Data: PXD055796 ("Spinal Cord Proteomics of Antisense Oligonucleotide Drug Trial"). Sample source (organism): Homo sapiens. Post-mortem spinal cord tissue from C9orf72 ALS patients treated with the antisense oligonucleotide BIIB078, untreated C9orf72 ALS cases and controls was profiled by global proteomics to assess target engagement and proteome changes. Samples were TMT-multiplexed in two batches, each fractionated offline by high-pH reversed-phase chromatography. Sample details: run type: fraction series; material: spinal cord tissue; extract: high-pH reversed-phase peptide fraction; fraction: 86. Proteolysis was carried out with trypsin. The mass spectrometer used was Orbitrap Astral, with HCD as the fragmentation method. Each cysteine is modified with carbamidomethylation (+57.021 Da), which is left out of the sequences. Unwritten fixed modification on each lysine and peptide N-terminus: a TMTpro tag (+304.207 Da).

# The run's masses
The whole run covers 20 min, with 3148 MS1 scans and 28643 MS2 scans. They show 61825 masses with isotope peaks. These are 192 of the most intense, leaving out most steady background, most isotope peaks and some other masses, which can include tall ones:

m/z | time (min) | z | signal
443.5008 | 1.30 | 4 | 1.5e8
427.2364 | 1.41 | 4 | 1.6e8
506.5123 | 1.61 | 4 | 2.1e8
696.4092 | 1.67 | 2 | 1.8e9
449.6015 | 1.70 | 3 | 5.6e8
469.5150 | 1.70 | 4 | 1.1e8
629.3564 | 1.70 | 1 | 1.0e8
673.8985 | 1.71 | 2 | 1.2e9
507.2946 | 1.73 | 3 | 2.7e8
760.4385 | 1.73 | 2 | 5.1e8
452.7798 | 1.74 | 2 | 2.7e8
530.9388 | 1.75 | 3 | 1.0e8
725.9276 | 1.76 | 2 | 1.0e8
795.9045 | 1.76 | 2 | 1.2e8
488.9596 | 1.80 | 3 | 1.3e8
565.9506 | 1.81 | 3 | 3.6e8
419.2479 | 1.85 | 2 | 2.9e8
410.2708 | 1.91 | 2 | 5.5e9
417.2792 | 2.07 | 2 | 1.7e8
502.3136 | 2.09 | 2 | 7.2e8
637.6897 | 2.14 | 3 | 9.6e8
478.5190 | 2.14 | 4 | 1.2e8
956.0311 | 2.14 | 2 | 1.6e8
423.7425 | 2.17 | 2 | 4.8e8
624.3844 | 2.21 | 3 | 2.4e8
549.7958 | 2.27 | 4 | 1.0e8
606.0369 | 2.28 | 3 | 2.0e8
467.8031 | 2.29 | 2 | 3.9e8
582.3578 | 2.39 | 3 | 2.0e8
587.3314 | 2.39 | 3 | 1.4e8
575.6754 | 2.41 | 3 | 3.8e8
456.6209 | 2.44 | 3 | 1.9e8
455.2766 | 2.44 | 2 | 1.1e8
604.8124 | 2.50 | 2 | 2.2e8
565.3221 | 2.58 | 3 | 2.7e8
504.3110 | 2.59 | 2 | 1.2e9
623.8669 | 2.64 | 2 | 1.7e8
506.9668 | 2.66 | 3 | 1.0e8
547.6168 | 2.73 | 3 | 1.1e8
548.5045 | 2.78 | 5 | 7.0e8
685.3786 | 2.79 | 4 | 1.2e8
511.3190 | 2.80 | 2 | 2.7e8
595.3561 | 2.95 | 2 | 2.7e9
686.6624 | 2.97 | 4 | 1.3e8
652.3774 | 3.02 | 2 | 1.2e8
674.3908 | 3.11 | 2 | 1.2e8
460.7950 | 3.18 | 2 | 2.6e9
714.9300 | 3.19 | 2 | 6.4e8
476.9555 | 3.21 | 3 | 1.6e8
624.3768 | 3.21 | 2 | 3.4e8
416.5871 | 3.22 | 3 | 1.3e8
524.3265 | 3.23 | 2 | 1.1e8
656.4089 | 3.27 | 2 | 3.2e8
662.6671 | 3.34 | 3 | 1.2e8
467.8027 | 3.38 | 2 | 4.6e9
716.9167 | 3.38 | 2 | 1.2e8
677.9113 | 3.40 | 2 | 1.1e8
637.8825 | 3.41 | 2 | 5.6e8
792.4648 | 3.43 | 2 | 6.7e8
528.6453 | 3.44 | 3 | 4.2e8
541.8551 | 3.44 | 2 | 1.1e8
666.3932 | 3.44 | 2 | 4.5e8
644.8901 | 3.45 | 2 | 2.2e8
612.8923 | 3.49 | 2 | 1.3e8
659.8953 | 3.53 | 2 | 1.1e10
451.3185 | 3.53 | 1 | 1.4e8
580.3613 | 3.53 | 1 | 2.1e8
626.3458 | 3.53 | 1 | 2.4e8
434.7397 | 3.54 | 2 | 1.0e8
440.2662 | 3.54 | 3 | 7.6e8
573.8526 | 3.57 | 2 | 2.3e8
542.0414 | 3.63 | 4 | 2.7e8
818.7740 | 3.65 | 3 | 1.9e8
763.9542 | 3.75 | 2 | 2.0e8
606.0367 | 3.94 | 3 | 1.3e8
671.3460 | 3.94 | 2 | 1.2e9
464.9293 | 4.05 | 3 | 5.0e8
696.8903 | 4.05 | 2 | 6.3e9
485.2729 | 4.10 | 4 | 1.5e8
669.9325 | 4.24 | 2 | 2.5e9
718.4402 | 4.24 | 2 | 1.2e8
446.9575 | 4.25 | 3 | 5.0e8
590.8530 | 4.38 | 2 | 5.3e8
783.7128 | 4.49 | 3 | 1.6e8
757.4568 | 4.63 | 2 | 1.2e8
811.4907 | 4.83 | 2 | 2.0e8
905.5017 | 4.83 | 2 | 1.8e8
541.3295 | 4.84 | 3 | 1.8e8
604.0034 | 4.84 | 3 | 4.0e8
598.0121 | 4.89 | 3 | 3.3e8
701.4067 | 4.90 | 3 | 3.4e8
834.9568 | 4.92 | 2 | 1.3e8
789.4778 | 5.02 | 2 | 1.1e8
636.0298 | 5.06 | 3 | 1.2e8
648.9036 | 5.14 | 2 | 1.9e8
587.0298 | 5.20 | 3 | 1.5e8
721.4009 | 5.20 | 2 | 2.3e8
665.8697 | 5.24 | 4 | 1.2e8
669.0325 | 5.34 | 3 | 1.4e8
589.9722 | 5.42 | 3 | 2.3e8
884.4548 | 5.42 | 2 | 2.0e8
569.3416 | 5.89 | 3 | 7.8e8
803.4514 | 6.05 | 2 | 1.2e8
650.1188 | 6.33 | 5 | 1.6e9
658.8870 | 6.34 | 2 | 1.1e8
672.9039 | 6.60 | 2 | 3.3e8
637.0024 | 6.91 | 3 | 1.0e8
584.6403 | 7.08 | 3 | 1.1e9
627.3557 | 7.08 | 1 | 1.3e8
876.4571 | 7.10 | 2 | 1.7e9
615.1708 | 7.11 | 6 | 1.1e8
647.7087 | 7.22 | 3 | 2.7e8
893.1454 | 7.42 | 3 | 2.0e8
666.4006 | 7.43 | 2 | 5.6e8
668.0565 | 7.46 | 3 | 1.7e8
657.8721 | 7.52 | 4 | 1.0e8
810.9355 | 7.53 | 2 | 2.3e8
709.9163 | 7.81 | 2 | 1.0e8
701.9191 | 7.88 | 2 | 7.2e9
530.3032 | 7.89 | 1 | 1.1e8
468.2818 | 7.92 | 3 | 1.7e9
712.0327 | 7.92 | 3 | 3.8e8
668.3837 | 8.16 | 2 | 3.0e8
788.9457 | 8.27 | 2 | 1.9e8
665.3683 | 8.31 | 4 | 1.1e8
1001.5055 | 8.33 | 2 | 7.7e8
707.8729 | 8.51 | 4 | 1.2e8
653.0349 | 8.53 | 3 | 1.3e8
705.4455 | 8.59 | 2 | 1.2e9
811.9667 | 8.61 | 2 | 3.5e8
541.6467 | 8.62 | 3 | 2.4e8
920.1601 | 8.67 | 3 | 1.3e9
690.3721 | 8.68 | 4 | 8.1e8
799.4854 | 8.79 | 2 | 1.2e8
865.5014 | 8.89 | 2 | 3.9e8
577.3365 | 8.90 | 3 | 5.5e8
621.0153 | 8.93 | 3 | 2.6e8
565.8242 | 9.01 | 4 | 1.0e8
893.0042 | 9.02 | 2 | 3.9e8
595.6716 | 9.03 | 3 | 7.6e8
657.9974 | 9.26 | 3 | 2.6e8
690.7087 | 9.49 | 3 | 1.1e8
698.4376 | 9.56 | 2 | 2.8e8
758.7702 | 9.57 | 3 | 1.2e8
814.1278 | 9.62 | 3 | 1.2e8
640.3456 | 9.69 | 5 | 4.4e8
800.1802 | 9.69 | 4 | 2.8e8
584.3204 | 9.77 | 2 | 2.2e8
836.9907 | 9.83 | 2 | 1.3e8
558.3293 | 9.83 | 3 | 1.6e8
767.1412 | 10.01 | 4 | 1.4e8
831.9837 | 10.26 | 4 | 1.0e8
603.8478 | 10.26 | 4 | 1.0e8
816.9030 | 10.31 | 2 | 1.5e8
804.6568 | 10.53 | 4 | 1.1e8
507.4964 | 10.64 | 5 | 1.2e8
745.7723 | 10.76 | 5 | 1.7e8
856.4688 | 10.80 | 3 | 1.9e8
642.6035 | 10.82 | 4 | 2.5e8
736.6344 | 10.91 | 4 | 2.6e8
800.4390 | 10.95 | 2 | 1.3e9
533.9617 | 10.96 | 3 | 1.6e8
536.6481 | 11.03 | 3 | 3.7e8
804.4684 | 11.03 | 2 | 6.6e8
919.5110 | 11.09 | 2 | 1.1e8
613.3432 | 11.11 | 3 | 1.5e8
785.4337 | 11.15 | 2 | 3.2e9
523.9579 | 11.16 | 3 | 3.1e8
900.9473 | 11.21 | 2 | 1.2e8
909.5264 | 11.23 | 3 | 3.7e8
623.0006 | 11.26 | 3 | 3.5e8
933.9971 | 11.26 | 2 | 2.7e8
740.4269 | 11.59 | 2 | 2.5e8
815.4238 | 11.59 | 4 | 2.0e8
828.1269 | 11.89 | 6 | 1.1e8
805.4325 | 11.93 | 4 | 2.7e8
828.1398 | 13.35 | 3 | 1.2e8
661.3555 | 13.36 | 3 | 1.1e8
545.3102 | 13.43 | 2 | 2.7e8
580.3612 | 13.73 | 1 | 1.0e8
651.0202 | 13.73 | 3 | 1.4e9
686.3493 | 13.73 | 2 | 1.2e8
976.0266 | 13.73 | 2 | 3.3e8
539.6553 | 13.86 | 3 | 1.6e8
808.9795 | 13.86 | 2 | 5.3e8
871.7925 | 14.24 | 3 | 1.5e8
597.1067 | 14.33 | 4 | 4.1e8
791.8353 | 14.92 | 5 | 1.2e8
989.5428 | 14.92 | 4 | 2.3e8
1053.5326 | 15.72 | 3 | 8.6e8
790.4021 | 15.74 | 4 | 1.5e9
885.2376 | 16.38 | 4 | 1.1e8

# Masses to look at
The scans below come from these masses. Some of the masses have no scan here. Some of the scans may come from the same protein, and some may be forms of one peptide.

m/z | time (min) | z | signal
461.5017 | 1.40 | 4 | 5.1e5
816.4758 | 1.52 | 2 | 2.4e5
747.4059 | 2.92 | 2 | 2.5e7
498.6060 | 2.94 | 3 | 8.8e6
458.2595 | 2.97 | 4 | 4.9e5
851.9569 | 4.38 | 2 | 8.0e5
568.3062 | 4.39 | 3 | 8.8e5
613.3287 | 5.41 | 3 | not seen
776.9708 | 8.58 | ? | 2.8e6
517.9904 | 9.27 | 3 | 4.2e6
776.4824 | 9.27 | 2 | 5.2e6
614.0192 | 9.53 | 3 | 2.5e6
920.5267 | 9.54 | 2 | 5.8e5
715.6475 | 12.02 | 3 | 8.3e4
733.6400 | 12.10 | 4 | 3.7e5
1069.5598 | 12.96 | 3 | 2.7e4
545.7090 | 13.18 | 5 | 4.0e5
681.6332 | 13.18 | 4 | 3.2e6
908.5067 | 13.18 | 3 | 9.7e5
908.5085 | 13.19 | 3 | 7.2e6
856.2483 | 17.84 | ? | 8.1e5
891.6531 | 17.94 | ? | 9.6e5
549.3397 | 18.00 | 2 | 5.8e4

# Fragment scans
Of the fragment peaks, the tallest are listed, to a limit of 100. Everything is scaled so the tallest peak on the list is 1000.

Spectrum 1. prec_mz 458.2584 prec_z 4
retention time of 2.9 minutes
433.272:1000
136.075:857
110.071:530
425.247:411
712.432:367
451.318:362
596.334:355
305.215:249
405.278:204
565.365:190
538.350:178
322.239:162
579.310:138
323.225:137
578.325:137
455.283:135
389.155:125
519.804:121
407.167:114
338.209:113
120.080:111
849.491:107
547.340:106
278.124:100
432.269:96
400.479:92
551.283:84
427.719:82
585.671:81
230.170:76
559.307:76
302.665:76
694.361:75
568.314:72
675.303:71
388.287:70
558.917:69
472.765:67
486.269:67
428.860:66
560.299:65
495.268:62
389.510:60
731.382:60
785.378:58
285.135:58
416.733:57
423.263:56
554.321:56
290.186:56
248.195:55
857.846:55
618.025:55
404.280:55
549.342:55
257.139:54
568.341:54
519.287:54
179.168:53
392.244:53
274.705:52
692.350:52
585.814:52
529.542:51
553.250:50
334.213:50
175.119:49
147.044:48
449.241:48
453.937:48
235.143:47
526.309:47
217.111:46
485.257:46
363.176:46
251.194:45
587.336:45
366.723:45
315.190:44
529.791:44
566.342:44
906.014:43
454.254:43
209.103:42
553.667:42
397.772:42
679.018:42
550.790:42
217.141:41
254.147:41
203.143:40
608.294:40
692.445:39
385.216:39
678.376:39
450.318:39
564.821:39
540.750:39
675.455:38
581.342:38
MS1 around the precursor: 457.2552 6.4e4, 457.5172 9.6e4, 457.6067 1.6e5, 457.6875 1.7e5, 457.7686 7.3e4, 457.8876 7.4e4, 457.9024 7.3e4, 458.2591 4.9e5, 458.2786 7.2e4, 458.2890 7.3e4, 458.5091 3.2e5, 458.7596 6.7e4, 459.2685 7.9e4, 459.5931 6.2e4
Potential peptides:
1. QYVERHFN(+0.98)K (prob. 0.65)
2. QYVERHFNK with an M+1 precursor (prob. 0.25)
Source protein: Ubiquitin carboxyl-terminal hydrolase 5 (USP5, P45974)
Peak labels, assuming the first: 110.071 [Imm-H]; 120.080 [Imm-F]; 136.075 [Imm-Y]; 305.215 [tag ion]; 385.216 [VER internal]; 405.278 [a1]; 433.272 [b1]; 451.318 [y1]; 550.790 [b6-NH3++]; 559.307 [b6++]; 566.342 [y2]; 568.314 [y6++]; 568.341 [a2]; 578.325 [b2-H2O]; 579.310 [b2-NH3]; 596.334 [b2]; 678.376 [b3-NH3]

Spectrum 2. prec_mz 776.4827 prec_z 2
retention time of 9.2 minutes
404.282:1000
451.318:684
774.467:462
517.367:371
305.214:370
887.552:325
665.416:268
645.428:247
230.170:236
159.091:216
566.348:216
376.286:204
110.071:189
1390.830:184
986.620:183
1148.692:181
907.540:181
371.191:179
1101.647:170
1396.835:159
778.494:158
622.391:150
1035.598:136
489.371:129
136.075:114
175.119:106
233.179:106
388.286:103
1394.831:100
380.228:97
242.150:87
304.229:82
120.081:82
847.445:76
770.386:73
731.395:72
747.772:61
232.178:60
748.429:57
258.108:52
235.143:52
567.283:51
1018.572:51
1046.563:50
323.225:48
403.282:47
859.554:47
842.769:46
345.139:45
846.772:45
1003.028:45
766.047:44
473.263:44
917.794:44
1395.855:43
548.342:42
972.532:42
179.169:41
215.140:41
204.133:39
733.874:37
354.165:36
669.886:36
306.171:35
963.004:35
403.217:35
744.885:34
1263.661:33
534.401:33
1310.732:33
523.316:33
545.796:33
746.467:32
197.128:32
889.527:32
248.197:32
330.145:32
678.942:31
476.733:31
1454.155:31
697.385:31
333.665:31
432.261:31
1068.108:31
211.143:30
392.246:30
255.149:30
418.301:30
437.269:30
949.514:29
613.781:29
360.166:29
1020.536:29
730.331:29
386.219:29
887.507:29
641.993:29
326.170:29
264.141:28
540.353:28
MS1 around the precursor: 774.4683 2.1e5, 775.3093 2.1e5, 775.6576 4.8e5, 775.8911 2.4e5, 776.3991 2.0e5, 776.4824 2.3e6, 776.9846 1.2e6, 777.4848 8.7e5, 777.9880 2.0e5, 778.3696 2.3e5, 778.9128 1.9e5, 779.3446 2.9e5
Potential peptides:
1. VIQEIVDK (prob. 0.99)
Source protein: RNA-binding protein FXR1 (FXR1, P51114) (or a close relative)
Peak labels: 242.150 [IQ internal]; 258.108 [QE internal]; 305.214 [tag ion]; 371.191 [IQE internal]; 376.286 [a1]; 404.282 [b1]; 451.318 [y1]; 489.371 [a2]; 517.367 [b2]; 548.342 [y2-H2O]; 566.348 [y2]; 645.428 [b3]; 665.416 [y3]; 746.467 [a4]; 774.467 [b4]; 778.494 [y4]; 859.554 [a5]; 887.552 [b5]; 889.527 [y5-H2O]; 907.540 [y5]; 986.620 [b6]; 1018.572 [y6-NH3]; 1035.598 [y6]; 1101.647 [b7]; 1148.692 [y7]

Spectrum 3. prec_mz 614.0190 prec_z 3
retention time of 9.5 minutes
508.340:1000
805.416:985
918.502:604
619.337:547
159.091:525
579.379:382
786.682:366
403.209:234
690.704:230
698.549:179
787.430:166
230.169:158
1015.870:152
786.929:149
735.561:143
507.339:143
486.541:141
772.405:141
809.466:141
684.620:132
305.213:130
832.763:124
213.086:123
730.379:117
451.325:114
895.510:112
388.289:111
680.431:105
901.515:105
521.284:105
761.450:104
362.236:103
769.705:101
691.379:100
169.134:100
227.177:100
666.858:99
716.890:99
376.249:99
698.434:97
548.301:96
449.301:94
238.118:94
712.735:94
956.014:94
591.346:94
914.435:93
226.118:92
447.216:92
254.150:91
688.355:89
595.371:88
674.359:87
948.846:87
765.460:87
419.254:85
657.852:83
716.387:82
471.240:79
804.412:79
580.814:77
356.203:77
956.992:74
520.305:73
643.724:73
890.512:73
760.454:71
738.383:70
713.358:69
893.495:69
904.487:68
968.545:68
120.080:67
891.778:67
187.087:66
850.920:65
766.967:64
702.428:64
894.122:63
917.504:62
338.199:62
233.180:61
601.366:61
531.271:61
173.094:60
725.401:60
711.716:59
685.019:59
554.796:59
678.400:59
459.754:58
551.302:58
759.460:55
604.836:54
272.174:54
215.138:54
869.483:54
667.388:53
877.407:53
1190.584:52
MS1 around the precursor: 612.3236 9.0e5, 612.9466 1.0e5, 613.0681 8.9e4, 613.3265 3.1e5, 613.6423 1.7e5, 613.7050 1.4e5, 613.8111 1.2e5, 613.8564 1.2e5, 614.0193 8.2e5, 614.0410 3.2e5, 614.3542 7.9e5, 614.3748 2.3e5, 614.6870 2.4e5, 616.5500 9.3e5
Potential peptides:
1. NEAWILETAGK (prob. 0.99)
Source protein: Secernin-3 (SCRN3, Q0VDG4)
Peak labels: 159.091 [Imm-W]; 305.213 [tag ion]; 419.254 [b1]; 451.325 [y1]; 508.340 [y2]; 520.305 [a2]; 531.271 [b2-NH3]; 548.301 [b2]; 579.379 [y3]; 591.346 [a3]; 619.337 [b3]; 680.431 [y4]; 805.416 [b4]; 809.466 [y5]; 918.502 [b5]

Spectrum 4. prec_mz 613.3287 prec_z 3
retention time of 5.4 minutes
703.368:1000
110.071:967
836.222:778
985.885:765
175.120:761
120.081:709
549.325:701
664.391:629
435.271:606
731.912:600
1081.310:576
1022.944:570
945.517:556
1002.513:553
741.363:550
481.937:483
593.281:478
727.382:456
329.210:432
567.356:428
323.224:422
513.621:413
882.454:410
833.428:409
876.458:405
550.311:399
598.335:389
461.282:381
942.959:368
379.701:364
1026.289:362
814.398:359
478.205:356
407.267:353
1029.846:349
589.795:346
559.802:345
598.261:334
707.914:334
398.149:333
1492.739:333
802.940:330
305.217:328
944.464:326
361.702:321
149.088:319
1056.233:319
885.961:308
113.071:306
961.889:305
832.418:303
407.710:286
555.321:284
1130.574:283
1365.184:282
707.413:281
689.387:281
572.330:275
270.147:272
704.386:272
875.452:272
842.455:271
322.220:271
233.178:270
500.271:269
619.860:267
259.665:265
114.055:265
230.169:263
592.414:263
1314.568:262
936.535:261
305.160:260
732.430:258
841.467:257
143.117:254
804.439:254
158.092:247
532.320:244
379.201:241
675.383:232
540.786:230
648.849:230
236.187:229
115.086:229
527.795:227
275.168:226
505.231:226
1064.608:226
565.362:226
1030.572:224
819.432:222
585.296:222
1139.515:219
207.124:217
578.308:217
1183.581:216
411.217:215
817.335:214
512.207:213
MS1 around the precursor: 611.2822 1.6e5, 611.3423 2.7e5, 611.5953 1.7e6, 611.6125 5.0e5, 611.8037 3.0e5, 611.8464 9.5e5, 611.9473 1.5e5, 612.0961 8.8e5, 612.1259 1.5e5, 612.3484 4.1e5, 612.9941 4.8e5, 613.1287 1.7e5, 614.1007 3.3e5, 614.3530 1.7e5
Potential peptides:
1. TGSRQ(+0.98)GIEMHLFR with an M+1 precursor (prob. 0.90)
Source protein: Beta-2-syntrophin (SNTB2, Q13425)
Peak labels: 110.071 [Imm-H]; 120.081 [Imm-F]; 158.092 [y1-NH3]; 175.120 [y1]; 305.160 [y2-NH3]; 398.149 [EMH internal]; 407.710 [y6-H2O++]; 435.271 [y3]; 550.311 [b3]; 572.330 [y4]; 689.387 [b4-NH3]; 703.368 [y5]; 814.398 [y6-H2O]; 832.418 [y6]; 833.428 [y6 13C]; 875.452 [b6-NH3]; 876.458 [b6-NH3 13C]; 1002.513 [y8]

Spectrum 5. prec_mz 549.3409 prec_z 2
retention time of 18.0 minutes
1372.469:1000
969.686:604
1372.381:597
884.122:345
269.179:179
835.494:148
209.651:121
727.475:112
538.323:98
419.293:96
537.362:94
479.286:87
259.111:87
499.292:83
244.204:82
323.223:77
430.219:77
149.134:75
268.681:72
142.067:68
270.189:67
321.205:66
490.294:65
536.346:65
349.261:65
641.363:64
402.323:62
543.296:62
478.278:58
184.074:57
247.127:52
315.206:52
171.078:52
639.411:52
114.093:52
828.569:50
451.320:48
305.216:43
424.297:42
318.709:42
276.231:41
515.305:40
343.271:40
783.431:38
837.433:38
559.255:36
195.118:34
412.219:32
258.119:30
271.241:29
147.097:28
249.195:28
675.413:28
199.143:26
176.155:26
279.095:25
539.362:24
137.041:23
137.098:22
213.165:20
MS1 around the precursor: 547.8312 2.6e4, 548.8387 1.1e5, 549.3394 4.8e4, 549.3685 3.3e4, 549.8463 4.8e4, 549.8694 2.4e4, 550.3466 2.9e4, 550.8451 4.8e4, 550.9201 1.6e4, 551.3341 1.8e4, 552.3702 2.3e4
Potential peptides: unknown

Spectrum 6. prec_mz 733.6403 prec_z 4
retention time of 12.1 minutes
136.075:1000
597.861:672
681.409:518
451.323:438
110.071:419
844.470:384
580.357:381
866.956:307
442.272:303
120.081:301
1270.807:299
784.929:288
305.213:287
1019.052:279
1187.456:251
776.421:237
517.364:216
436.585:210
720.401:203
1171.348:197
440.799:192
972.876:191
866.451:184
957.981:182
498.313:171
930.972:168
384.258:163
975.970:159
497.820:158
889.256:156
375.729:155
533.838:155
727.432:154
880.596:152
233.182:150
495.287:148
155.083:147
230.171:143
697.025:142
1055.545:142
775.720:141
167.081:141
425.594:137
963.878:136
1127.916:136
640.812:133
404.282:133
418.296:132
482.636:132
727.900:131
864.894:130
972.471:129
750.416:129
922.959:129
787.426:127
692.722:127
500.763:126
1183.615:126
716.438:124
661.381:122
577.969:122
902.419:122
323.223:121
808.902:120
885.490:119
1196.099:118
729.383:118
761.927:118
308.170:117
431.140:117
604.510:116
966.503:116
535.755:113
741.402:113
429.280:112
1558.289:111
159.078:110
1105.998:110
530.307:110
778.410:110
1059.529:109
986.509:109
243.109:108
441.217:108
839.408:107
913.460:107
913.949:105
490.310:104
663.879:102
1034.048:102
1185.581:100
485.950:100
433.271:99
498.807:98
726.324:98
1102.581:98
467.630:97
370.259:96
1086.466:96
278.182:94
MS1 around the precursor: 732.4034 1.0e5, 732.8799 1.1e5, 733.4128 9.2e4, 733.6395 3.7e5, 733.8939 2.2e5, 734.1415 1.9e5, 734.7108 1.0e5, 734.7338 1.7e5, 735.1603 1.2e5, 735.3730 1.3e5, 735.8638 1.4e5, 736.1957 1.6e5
Potential peptides:
1. VIHIINAEMENYEAGVYTEK (prob. 0.99)
Source protein: Catenin alpha-2 (CTNNA2, P26232)
Peak labels: 110.071 [Imm-H]; 136.075 [Imm-Y]; 305.213 [tag ion]; 384.258 [b4++]; 404.282 [b1]; 440.799 [b5++]; 451.323 [y1]; 497.820 [b6++]; 517.364 [b2]; 580.357 [y2]; 597.861 [b8++]; 681.409 [y3]; 727.900 [b10++]; 729.383 [parent-NH3++++]; 784.929 [b11++]; 844.470 [y4]; 866.451 [b12++]; 866.956 [b12++ 13C]; 880.596 [b5]; 930.972 [b13++]; 957.981 [b14-NH3++]; 966.503 [b14++]; 1183.615 [y8-NH3]

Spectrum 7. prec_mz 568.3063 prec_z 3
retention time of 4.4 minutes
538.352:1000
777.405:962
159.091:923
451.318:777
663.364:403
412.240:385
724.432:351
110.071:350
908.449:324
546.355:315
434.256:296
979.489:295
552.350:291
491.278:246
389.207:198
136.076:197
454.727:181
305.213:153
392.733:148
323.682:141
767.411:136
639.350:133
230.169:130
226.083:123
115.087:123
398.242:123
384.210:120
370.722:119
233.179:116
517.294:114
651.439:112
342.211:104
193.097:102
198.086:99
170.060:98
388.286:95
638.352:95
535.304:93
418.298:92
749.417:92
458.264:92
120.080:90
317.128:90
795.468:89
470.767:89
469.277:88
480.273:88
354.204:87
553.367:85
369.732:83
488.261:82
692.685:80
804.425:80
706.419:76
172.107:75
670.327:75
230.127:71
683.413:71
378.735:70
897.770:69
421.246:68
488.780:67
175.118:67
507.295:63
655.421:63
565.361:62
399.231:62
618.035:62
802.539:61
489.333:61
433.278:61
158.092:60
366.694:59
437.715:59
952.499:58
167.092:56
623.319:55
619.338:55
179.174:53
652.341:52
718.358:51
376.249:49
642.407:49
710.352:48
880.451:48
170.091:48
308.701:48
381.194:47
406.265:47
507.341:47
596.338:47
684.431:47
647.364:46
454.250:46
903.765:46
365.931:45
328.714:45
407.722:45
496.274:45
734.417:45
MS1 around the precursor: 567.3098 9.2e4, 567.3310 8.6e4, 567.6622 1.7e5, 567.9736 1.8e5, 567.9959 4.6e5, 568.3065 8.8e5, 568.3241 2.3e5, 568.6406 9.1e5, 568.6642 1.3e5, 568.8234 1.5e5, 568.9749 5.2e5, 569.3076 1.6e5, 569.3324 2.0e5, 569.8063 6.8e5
Potential peptides:
1. ETQNMAWSK (prob. 0.99)
Source protein: Mitochondrial import inner membrane translocase subunit Tim23B (TIMM23B, Q5SRD1) (or a close relative)
Peak labels: 159.091 [Imm-W]; 305.213 [tag ion]; 317.128 [NMA internal]; 354.204 [y3-NH3++]; 398.242 [y4++]; 406.265 [a1]; 434.256 [b1]; 451.318 [y1]; 517.294 [b2-H2O]; 535.304 [b2]; 538.352 [y2]; 663.364 [b3]; 706.419 [y3-H2O]; 724.432 [y3]; 777.405 [b4]; 795.468 [y4]; 880.451 [a5]; 908.449 [b5]; 979.489 [b6]

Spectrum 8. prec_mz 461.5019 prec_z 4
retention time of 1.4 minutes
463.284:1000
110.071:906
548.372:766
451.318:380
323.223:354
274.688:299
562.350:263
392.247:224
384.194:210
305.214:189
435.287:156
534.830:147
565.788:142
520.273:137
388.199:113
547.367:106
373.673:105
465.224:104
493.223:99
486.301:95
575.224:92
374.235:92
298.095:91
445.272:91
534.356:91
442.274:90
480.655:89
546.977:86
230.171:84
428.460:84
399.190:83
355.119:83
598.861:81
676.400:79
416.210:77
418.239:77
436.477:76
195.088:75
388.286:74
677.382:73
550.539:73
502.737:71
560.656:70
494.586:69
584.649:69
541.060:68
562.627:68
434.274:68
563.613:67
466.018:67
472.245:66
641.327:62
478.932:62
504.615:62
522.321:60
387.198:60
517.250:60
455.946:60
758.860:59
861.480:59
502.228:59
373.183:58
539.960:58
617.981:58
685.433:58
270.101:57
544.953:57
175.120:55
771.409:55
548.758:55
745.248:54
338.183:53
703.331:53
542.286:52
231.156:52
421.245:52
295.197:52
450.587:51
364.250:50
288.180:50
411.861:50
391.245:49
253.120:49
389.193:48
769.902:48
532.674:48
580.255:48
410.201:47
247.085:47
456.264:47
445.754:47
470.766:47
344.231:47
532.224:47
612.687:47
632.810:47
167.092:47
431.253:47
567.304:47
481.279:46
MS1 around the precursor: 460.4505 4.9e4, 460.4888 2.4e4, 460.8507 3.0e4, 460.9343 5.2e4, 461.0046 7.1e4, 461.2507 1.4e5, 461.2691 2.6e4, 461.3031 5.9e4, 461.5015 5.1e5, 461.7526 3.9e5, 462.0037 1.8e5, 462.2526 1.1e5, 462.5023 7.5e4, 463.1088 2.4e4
Potential peptides:
1. SAVNQGHCHPK (prob. 0.99)
Source protein: Ornithine aminotransferase, mitochondrial (OAT, P04181)
Peak labels: 110.071 [Imm-H]; 167.092 [GH-CO internal]; 195.088 [GH internal]; 270.101 [HC-CO internal]; 274.688 [y2++]; 298.095 [HC internal]; 305.214 [tag ion]; 355.119 [GHC internal]; 364.250 [a1]; 392.247 [b1]; 435.287 [a2]; 445.272 [b2-H2O]; 451.318 [y1]; 463.284 [b2]; 520.273 [y6++]; 534.356 [a3]; 548.372 [y2]; 562.350 [b3]; 632.810 [y8-NH3++]; 641.327 [y8++]; 676.400 [b4]; 685.433 [y3]; 861.480 [b6]

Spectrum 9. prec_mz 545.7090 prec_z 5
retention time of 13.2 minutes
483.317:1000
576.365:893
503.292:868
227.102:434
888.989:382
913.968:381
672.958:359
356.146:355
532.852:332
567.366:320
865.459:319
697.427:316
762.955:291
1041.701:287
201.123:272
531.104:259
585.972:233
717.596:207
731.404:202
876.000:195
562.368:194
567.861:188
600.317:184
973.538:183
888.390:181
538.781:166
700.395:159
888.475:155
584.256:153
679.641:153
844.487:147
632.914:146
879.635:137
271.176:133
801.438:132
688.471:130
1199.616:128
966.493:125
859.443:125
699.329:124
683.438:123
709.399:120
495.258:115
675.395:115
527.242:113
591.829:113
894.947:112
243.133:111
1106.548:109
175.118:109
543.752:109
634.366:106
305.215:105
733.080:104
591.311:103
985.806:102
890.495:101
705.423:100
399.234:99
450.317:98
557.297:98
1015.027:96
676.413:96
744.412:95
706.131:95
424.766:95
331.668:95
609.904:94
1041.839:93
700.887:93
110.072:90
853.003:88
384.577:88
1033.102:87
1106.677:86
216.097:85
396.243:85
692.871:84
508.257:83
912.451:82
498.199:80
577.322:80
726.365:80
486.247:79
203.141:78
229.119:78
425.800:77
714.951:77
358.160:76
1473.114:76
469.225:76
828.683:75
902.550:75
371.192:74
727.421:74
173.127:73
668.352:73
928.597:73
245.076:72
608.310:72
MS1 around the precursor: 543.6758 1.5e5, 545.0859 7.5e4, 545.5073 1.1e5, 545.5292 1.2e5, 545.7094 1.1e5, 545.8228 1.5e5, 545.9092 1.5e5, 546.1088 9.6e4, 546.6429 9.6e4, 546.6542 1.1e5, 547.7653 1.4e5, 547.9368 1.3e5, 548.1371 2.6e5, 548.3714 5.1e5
Potential peptides:
1. KLDVSIEMPEELDISQLR with an M+1 precursor (prob. 0.99)
Source protein: Ubiquitin carboxyl-terminal hydrolase 5 (USP5, P45974)
Peak labels: 175.118 [y1]; 271.176 [y2-NH3]; 305.215 [tag ion]; 356.146 [PEE internal]; 358.160 [ELD internal]; 399.234 [y3-NH3]; 425.800 [b2++]; 469.225 [PEEL internal]; 483.317 [b3++]; 503.292 [y4]; 532.852 [b4++]; 567.366 [b5-H2O++]; 567.861 [b5-NH3++]; 576.365 [b5++]; 584.256 [PEELD internal]; 591.311 [y10-H2O++]; 600.317 [y10++]; 632.914 [b6++]; 697.427 [b7++]; 731.404 [y6]; 762.955 [b8++]; 844.487 [y7]; 876.000 [b10++]; 973.538 [y8]; 1199.616 [y10]

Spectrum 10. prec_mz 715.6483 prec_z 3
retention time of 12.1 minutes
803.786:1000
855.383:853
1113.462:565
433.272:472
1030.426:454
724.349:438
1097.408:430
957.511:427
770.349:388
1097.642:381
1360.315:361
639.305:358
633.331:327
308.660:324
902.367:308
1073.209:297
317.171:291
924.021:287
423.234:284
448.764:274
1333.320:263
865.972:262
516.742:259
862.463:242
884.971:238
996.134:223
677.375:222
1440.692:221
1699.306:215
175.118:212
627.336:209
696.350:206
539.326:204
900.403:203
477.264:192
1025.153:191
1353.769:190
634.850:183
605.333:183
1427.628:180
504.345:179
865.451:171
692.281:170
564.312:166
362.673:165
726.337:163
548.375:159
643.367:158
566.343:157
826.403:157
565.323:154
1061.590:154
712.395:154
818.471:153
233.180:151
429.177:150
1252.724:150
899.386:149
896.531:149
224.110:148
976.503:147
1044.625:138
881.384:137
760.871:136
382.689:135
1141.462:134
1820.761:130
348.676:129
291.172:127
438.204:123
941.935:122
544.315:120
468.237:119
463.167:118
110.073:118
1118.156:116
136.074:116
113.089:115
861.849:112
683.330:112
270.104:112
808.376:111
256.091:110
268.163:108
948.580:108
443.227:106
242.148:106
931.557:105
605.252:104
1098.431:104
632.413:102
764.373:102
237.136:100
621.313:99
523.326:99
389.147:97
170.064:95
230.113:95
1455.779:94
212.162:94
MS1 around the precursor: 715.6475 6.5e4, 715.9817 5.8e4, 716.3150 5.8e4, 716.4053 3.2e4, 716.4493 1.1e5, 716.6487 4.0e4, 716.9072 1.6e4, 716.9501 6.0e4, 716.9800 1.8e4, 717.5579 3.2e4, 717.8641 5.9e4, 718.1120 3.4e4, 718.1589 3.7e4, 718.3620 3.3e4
Potential peptides:
1. QMCMIM(+15.99)MEMTDFTR (prob. 0.98)
Source protein: Catenin alpha-2 (CTNNA2, P26232) (or a close relative)
Peak labels: 175.118 [y1]; 423.234 [y3]; 433.272 [b1]; 564.312 [b2]; 639.305 [y5]; 696.350 [a3]; 724.349 [b3]; 770.349 [y6]; 855.383 [b4]; 881.384 [y7-H2O]; 899.386 [y7]; 1030.426 [y8]; 1113.462 [y9-CH4SO]

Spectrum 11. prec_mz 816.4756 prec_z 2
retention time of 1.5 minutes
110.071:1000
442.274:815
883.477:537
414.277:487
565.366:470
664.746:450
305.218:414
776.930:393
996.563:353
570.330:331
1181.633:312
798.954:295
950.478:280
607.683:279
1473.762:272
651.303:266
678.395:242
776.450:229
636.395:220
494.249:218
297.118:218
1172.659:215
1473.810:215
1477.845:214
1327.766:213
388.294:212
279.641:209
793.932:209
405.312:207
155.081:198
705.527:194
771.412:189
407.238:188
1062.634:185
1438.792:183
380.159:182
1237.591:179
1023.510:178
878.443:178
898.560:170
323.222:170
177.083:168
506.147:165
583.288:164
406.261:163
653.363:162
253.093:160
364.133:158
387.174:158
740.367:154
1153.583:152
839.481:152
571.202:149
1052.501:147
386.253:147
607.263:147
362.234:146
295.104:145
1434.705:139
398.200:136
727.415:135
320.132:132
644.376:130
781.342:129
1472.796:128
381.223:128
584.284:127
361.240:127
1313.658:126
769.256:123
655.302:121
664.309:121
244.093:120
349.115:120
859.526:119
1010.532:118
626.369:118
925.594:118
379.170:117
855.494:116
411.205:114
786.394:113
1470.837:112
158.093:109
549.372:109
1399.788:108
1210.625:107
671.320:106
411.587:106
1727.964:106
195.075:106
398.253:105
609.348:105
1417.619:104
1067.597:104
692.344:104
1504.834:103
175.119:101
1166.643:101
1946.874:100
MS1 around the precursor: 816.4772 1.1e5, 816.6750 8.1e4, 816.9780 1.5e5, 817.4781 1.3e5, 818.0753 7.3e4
Potential peptides:
1. HQGQQLANK (prob. 0.98)
Source protein: Rho GTPase-activating protein 5 (ARHGAP5, Q13017)
Peak labels: 110.071 [Imm-H]; 305.218 [tag ion]; 414.277 [a1]; 442.274 [b1]; 565.366 [y2]; 570.330 [b2]; 609.348 [b3-H2O]; 636.395 [y3]; 883.477 [b5]; 996.563 [b6]; 1062.634 [y7]; 1067.597 [b7]; 1181.633 [b8]

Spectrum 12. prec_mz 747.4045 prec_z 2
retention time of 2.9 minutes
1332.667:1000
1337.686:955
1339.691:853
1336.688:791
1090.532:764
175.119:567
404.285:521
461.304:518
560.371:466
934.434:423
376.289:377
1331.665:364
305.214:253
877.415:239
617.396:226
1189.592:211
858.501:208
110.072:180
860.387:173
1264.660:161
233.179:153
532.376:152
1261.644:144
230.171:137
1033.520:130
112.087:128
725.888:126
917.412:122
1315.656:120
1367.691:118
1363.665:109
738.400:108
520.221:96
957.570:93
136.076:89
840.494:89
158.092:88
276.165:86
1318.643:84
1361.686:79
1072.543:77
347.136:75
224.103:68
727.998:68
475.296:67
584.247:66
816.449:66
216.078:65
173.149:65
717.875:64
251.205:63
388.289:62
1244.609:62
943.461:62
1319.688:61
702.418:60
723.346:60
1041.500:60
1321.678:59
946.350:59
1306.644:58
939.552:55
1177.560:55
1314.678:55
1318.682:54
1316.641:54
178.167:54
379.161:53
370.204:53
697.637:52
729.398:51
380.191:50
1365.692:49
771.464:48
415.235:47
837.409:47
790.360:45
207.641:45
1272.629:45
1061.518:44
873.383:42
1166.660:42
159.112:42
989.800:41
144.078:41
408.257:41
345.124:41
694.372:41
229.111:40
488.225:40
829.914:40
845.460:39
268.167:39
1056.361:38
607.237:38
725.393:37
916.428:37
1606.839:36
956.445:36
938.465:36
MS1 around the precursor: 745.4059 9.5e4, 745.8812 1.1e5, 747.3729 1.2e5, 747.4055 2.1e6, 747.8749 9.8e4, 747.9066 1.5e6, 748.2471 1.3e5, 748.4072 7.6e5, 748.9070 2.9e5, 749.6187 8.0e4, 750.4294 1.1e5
Potential peptides:
1. VGVGPGSVCTTR (prob. 0.99)
Source protein: GMP reductase 1 (GMPR, P36959)
Peak labels: 112.087 [Imm-R-NH3]; 158.092 [y1-NH3]; 175.119 [y1]; 276.165 [y2]; 305.214 [tag ion]; 347.136 [SVC internal]; 376.289 [a1]; 404.285 [b1]; 461.304 [b2]; 520.221 [y4-NH3]; 532.376 [a3]; 560.371 [b3]; 617.396 [b4]; 723.346 [y6]; 738.400 [parent-H2O++]; 771.464 [b6]; 840.494 [b7-H2O]; 858.501 [b7]; 860.387 [y8-NH3]; 877.415 [y8]; 916.428 [y9-H2O]; 917.412 [y9-NH3]; 934.434 [y9]; 939.552 [b8-H2O]; 957.570 [b8]; 1033.520 [y10]; 1090.532 [y11]; 1319.688 [b11]

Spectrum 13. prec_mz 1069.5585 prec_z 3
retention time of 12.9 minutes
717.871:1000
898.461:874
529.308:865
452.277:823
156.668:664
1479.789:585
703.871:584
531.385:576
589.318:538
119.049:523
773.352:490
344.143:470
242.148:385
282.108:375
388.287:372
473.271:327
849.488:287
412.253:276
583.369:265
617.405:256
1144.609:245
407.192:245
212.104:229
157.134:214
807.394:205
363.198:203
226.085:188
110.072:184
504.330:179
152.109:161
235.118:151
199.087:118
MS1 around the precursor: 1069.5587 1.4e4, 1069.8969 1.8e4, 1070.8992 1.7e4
Potential peptides: unknown

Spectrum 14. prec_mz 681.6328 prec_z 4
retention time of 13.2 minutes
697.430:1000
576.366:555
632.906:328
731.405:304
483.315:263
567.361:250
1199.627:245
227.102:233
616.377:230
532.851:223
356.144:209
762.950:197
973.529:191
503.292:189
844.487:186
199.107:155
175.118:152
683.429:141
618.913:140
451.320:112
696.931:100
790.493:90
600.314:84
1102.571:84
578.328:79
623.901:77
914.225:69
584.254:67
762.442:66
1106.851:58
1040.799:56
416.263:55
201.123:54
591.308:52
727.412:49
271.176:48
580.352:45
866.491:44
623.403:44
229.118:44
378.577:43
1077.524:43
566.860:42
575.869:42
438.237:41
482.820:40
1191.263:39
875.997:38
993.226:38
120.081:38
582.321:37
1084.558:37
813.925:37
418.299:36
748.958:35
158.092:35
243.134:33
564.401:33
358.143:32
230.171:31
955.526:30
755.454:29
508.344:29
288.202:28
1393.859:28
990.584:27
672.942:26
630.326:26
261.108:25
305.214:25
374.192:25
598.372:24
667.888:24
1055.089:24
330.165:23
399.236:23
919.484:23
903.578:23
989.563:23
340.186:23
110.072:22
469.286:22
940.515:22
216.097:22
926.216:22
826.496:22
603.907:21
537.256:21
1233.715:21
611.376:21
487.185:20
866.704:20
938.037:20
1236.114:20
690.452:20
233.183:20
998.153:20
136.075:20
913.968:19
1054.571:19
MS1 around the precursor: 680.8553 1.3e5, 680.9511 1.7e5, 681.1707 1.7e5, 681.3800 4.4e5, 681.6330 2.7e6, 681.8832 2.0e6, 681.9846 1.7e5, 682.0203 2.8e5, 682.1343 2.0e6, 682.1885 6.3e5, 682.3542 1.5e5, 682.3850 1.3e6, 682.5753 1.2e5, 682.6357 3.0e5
Potential peptides:
1. KLDVSIEMPEELDISQLR (prob. 0.99)
Source protein: Ubiquitin carboxyl-terminal hydrolase 5 (USP5, P45974)
Peak labels: 158.092 [y1-NH3]; 175.118 [y1]; 199.107 [PE-CO internal]; 201.123 [SI internal]; 216.097 [SQ internal]; 227.102 [PE internal]; 229.118 [LD internal]; 243.134 [IE internal]; 271.176 [y2-NH3]; 288.202 [y2]; 305.214 [tag ion]; 330.165 [SIE internal]; 356.144 [PEE internal]; 358.143 [EMP internal]; 399.236 [y3-NH3]; 416.263 [y3]; 483.315 [b3++]; 487.185 [EMPE internal]; 503.292 [y4]; 532.851 [b4++]; 567.361 [b5-H2O++]; 576.366 [b5++]; 584.254 [PEELD internal]; 591.308 [y10-H2O++]; 598.372 [y5-H2O]; 600.314 [y10++]; 616.377 [y5]; 623.901 [b6-H2O++]; 632.906 [b6++]; 697.430 [b7++]; 731.405 [y6]; 762.950 [b8++]; 844.487 [y7]; 875.997 [b10++]; 940.515 [b11++]; 955.526 [y8-H2O]; 973.529 [y8]; 1054.571 [b13++]; 1084.558 [y9-H2O]; 1102.571 [y9]; 1199.627 [y10]; 1393.859 [b7]

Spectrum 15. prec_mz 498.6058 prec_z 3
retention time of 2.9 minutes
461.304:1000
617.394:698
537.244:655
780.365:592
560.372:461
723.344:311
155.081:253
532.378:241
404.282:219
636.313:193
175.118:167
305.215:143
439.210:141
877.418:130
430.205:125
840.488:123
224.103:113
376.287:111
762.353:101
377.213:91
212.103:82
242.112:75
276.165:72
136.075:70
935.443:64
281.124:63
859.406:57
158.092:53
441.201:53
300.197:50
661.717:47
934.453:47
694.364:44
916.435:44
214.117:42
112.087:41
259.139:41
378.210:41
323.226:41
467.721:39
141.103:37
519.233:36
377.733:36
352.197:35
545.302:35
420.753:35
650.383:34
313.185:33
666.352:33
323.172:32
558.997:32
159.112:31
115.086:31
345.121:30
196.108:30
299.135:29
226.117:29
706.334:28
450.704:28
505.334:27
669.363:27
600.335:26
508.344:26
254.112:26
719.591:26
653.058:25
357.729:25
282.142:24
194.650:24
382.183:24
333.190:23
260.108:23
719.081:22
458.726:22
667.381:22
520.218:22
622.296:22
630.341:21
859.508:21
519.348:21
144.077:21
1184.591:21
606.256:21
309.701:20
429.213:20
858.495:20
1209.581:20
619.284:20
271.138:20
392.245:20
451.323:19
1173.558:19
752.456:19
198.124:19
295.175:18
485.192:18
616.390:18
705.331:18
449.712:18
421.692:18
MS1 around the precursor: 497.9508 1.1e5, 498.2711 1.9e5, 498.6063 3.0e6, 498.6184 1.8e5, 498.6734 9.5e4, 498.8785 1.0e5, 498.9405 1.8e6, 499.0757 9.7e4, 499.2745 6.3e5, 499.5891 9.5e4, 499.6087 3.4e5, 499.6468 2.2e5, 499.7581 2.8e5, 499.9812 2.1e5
Same neutral mass as scan 12, at another charge and at about the same time. Shared peaks include scan 12's b2, b3, b4, b7, y1, y2, y6 and y8.
Potential peptides:
1. VGVGPGSVCTTR (prob. 0.99)
Source protein: GMP reductase 1 (GMPR, P36959)
Peak labels: 112.087 [Imm-R-NH3]; 155.081 [GP internal]; 158.092 [y1-NH3]; 175.118 [y1]; 212.103 [GPG internal]; 214.117 [GVG internal]; 224.103 [PGS-H2O internal]; 242.112 [PGS internal]; 259.139 [y2-NH3]; 260.108 [VC internal]; 276.165 [y2]; 299.135 [GPGS internal]; 305.215 [tag ion]; 376.287 [a1]; 377.213 [y3]; 404.282 [b1]; 430.205 [y8-H2O++]; 439.210 [y8++]; 461.304 [b2]; 467.721 [y9++]; 519.233 [y4-H2O]; 520.218 [y4-NH3]; 532.378 [a3]; 537.244 [y4]; 560.372 [b3]; 617.394 [b4]; 619.284 [y5-NH3]; 636.313 [y5]; 705.331 [y6-H2O]; 723.344 [y6]; 762.353 [y7-H2O]; 780.365 [y7]; 840.488 [b7-H2O]; 858.495 [b7]; 859.406 [y8-H2O]; 877.418 [y8]; 916.435 [y9-H2O]

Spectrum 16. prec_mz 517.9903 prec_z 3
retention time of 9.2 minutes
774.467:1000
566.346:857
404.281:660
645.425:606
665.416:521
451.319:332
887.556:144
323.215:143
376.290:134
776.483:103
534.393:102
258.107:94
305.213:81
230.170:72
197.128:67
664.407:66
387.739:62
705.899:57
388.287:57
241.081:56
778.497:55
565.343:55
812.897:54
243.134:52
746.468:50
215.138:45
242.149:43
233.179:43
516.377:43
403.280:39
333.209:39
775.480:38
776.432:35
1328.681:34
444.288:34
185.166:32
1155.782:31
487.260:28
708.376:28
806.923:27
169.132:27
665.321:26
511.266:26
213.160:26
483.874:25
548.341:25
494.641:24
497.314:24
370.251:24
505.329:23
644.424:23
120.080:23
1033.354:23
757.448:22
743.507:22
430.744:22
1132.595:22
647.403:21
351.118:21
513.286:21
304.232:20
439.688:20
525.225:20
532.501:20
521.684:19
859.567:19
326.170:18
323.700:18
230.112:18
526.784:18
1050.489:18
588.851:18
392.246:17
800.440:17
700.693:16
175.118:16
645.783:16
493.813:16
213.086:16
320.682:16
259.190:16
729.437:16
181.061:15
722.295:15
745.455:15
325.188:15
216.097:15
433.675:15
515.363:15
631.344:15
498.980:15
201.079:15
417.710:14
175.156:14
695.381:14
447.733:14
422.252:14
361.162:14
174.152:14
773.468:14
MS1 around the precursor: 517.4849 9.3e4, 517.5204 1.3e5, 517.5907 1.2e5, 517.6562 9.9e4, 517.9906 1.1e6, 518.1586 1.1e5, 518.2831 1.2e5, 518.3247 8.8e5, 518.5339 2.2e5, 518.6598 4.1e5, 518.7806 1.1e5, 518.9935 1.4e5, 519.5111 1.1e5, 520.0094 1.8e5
Same neutral mass as scan 2, in a different charge state and at about the same time. Shared peaks include scan 2's b1, b3, b4, b5, y1, y2, y3 and y4.
Potential peptides:
1. VIQEIVDK (prob. 0.99)
Source protein: RNA-binding protein FXR1 (FXR1, P51114) (or a close relative)
Peak labels: 185.166 [IV-CO internal]; 213.160 [IV internal]; 215.138 [EI-CO internal]; 230.112 [QE-CO internal]; 242.149 [IQ internal]; 243.134 [EI internal]; 258.107 [QE internal]; 305.213 [tag ion]; 333.209 [y3++]; 376.290 [a1]; 404.281 [b1]; 451.319 [y1]; 548.341 [y2-H2O]; 566.346 [y2]; 645.425 [b3]; 647.403 [y3-H2O]; 665.416 [y3]; 746.468 [a4]; 757.448 [b4-NH3]; 774.467 [b4]; 776.483 [parent++]; 778.497 [y4]; 887.556 [b5]

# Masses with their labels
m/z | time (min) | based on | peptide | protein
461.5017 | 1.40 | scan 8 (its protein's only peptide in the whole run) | SAVNQGHCHPK | OAT (rests on one peptide)
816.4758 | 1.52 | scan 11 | HQGQQLANK | ARHGAP5
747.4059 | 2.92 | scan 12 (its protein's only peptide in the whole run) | VGVGPGSVCTTR | GMPR (rests on one peptide)
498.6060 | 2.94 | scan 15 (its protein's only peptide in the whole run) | VGVGPGSVCTTR | GMPR (rests on one peptide)
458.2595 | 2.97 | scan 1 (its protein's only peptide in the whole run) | QYVERHFN(+0.98)K (uncertain) | USP5 (rests on one peptide)
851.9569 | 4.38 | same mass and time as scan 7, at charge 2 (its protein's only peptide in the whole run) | ETQNMAWSK | TIMM23B (or a close relative) (rests on one peptide)
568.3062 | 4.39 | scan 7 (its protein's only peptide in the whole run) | ETQNMAWSK | TIMM23B (or a close relative) (rests on one peptide)
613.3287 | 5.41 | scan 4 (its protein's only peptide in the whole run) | TGSRQ(+0.98)GIEMHLFR with an M+1 precursor | SNTB2 (rests on one peptide)
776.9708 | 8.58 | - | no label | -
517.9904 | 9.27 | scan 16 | VIQEIVDK | FXR1 (or a close relative)
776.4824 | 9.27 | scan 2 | VIQEIVDK | FXR1 (or a close relative)
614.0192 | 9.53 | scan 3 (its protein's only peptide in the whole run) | NEAWILETAGK | SCRN3 (rests on one peptide)
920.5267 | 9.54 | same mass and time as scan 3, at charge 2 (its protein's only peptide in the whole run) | NEAWILETAGK | SCRN3 (rests on one peptide)
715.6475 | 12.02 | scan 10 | QMCMIM(+15.99)MEMTDFTR | CTNNA2 (or a close relative)
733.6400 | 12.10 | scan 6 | VIHIINAEMENYEAGVYTEK | CTNNA2
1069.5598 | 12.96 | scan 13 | no label | -
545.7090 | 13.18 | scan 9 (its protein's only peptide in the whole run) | KLDVSIEMPEELDISQLR with an M+1 precursor | USP5 (rests on one peptide)
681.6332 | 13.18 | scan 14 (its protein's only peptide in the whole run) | KLDVSIEMPEELDISQLR | USP5 (rests on one peptide)
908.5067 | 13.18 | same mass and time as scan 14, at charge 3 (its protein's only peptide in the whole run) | KLDVSIEMPEELDISQLR | USP5 (rests on one peptide)
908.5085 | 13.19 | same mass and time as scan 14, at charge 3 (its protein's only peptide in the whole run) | KLDVSIEMPEELDISQLR | USP5 (rests on one peptide)
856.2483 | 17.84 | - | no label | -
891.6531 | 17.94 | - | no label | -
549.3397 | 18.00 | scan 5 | no label | -

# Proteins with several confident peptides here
- Scans 1, 9 and 14: 2 peptides of Ubiquitin carboxyl-terminal hydrolase 5 (USP5, P45974). These scans cover residues 56-64 and 586-603 of its 858 residues.
- Scans 6 and 10: 2 peptides of Catenin alpha-2 (CTNNA2, P26232). These scans cover residues 550-569 and 717-730 of its 953 residues. 1 of the peptides could also come from a close relative.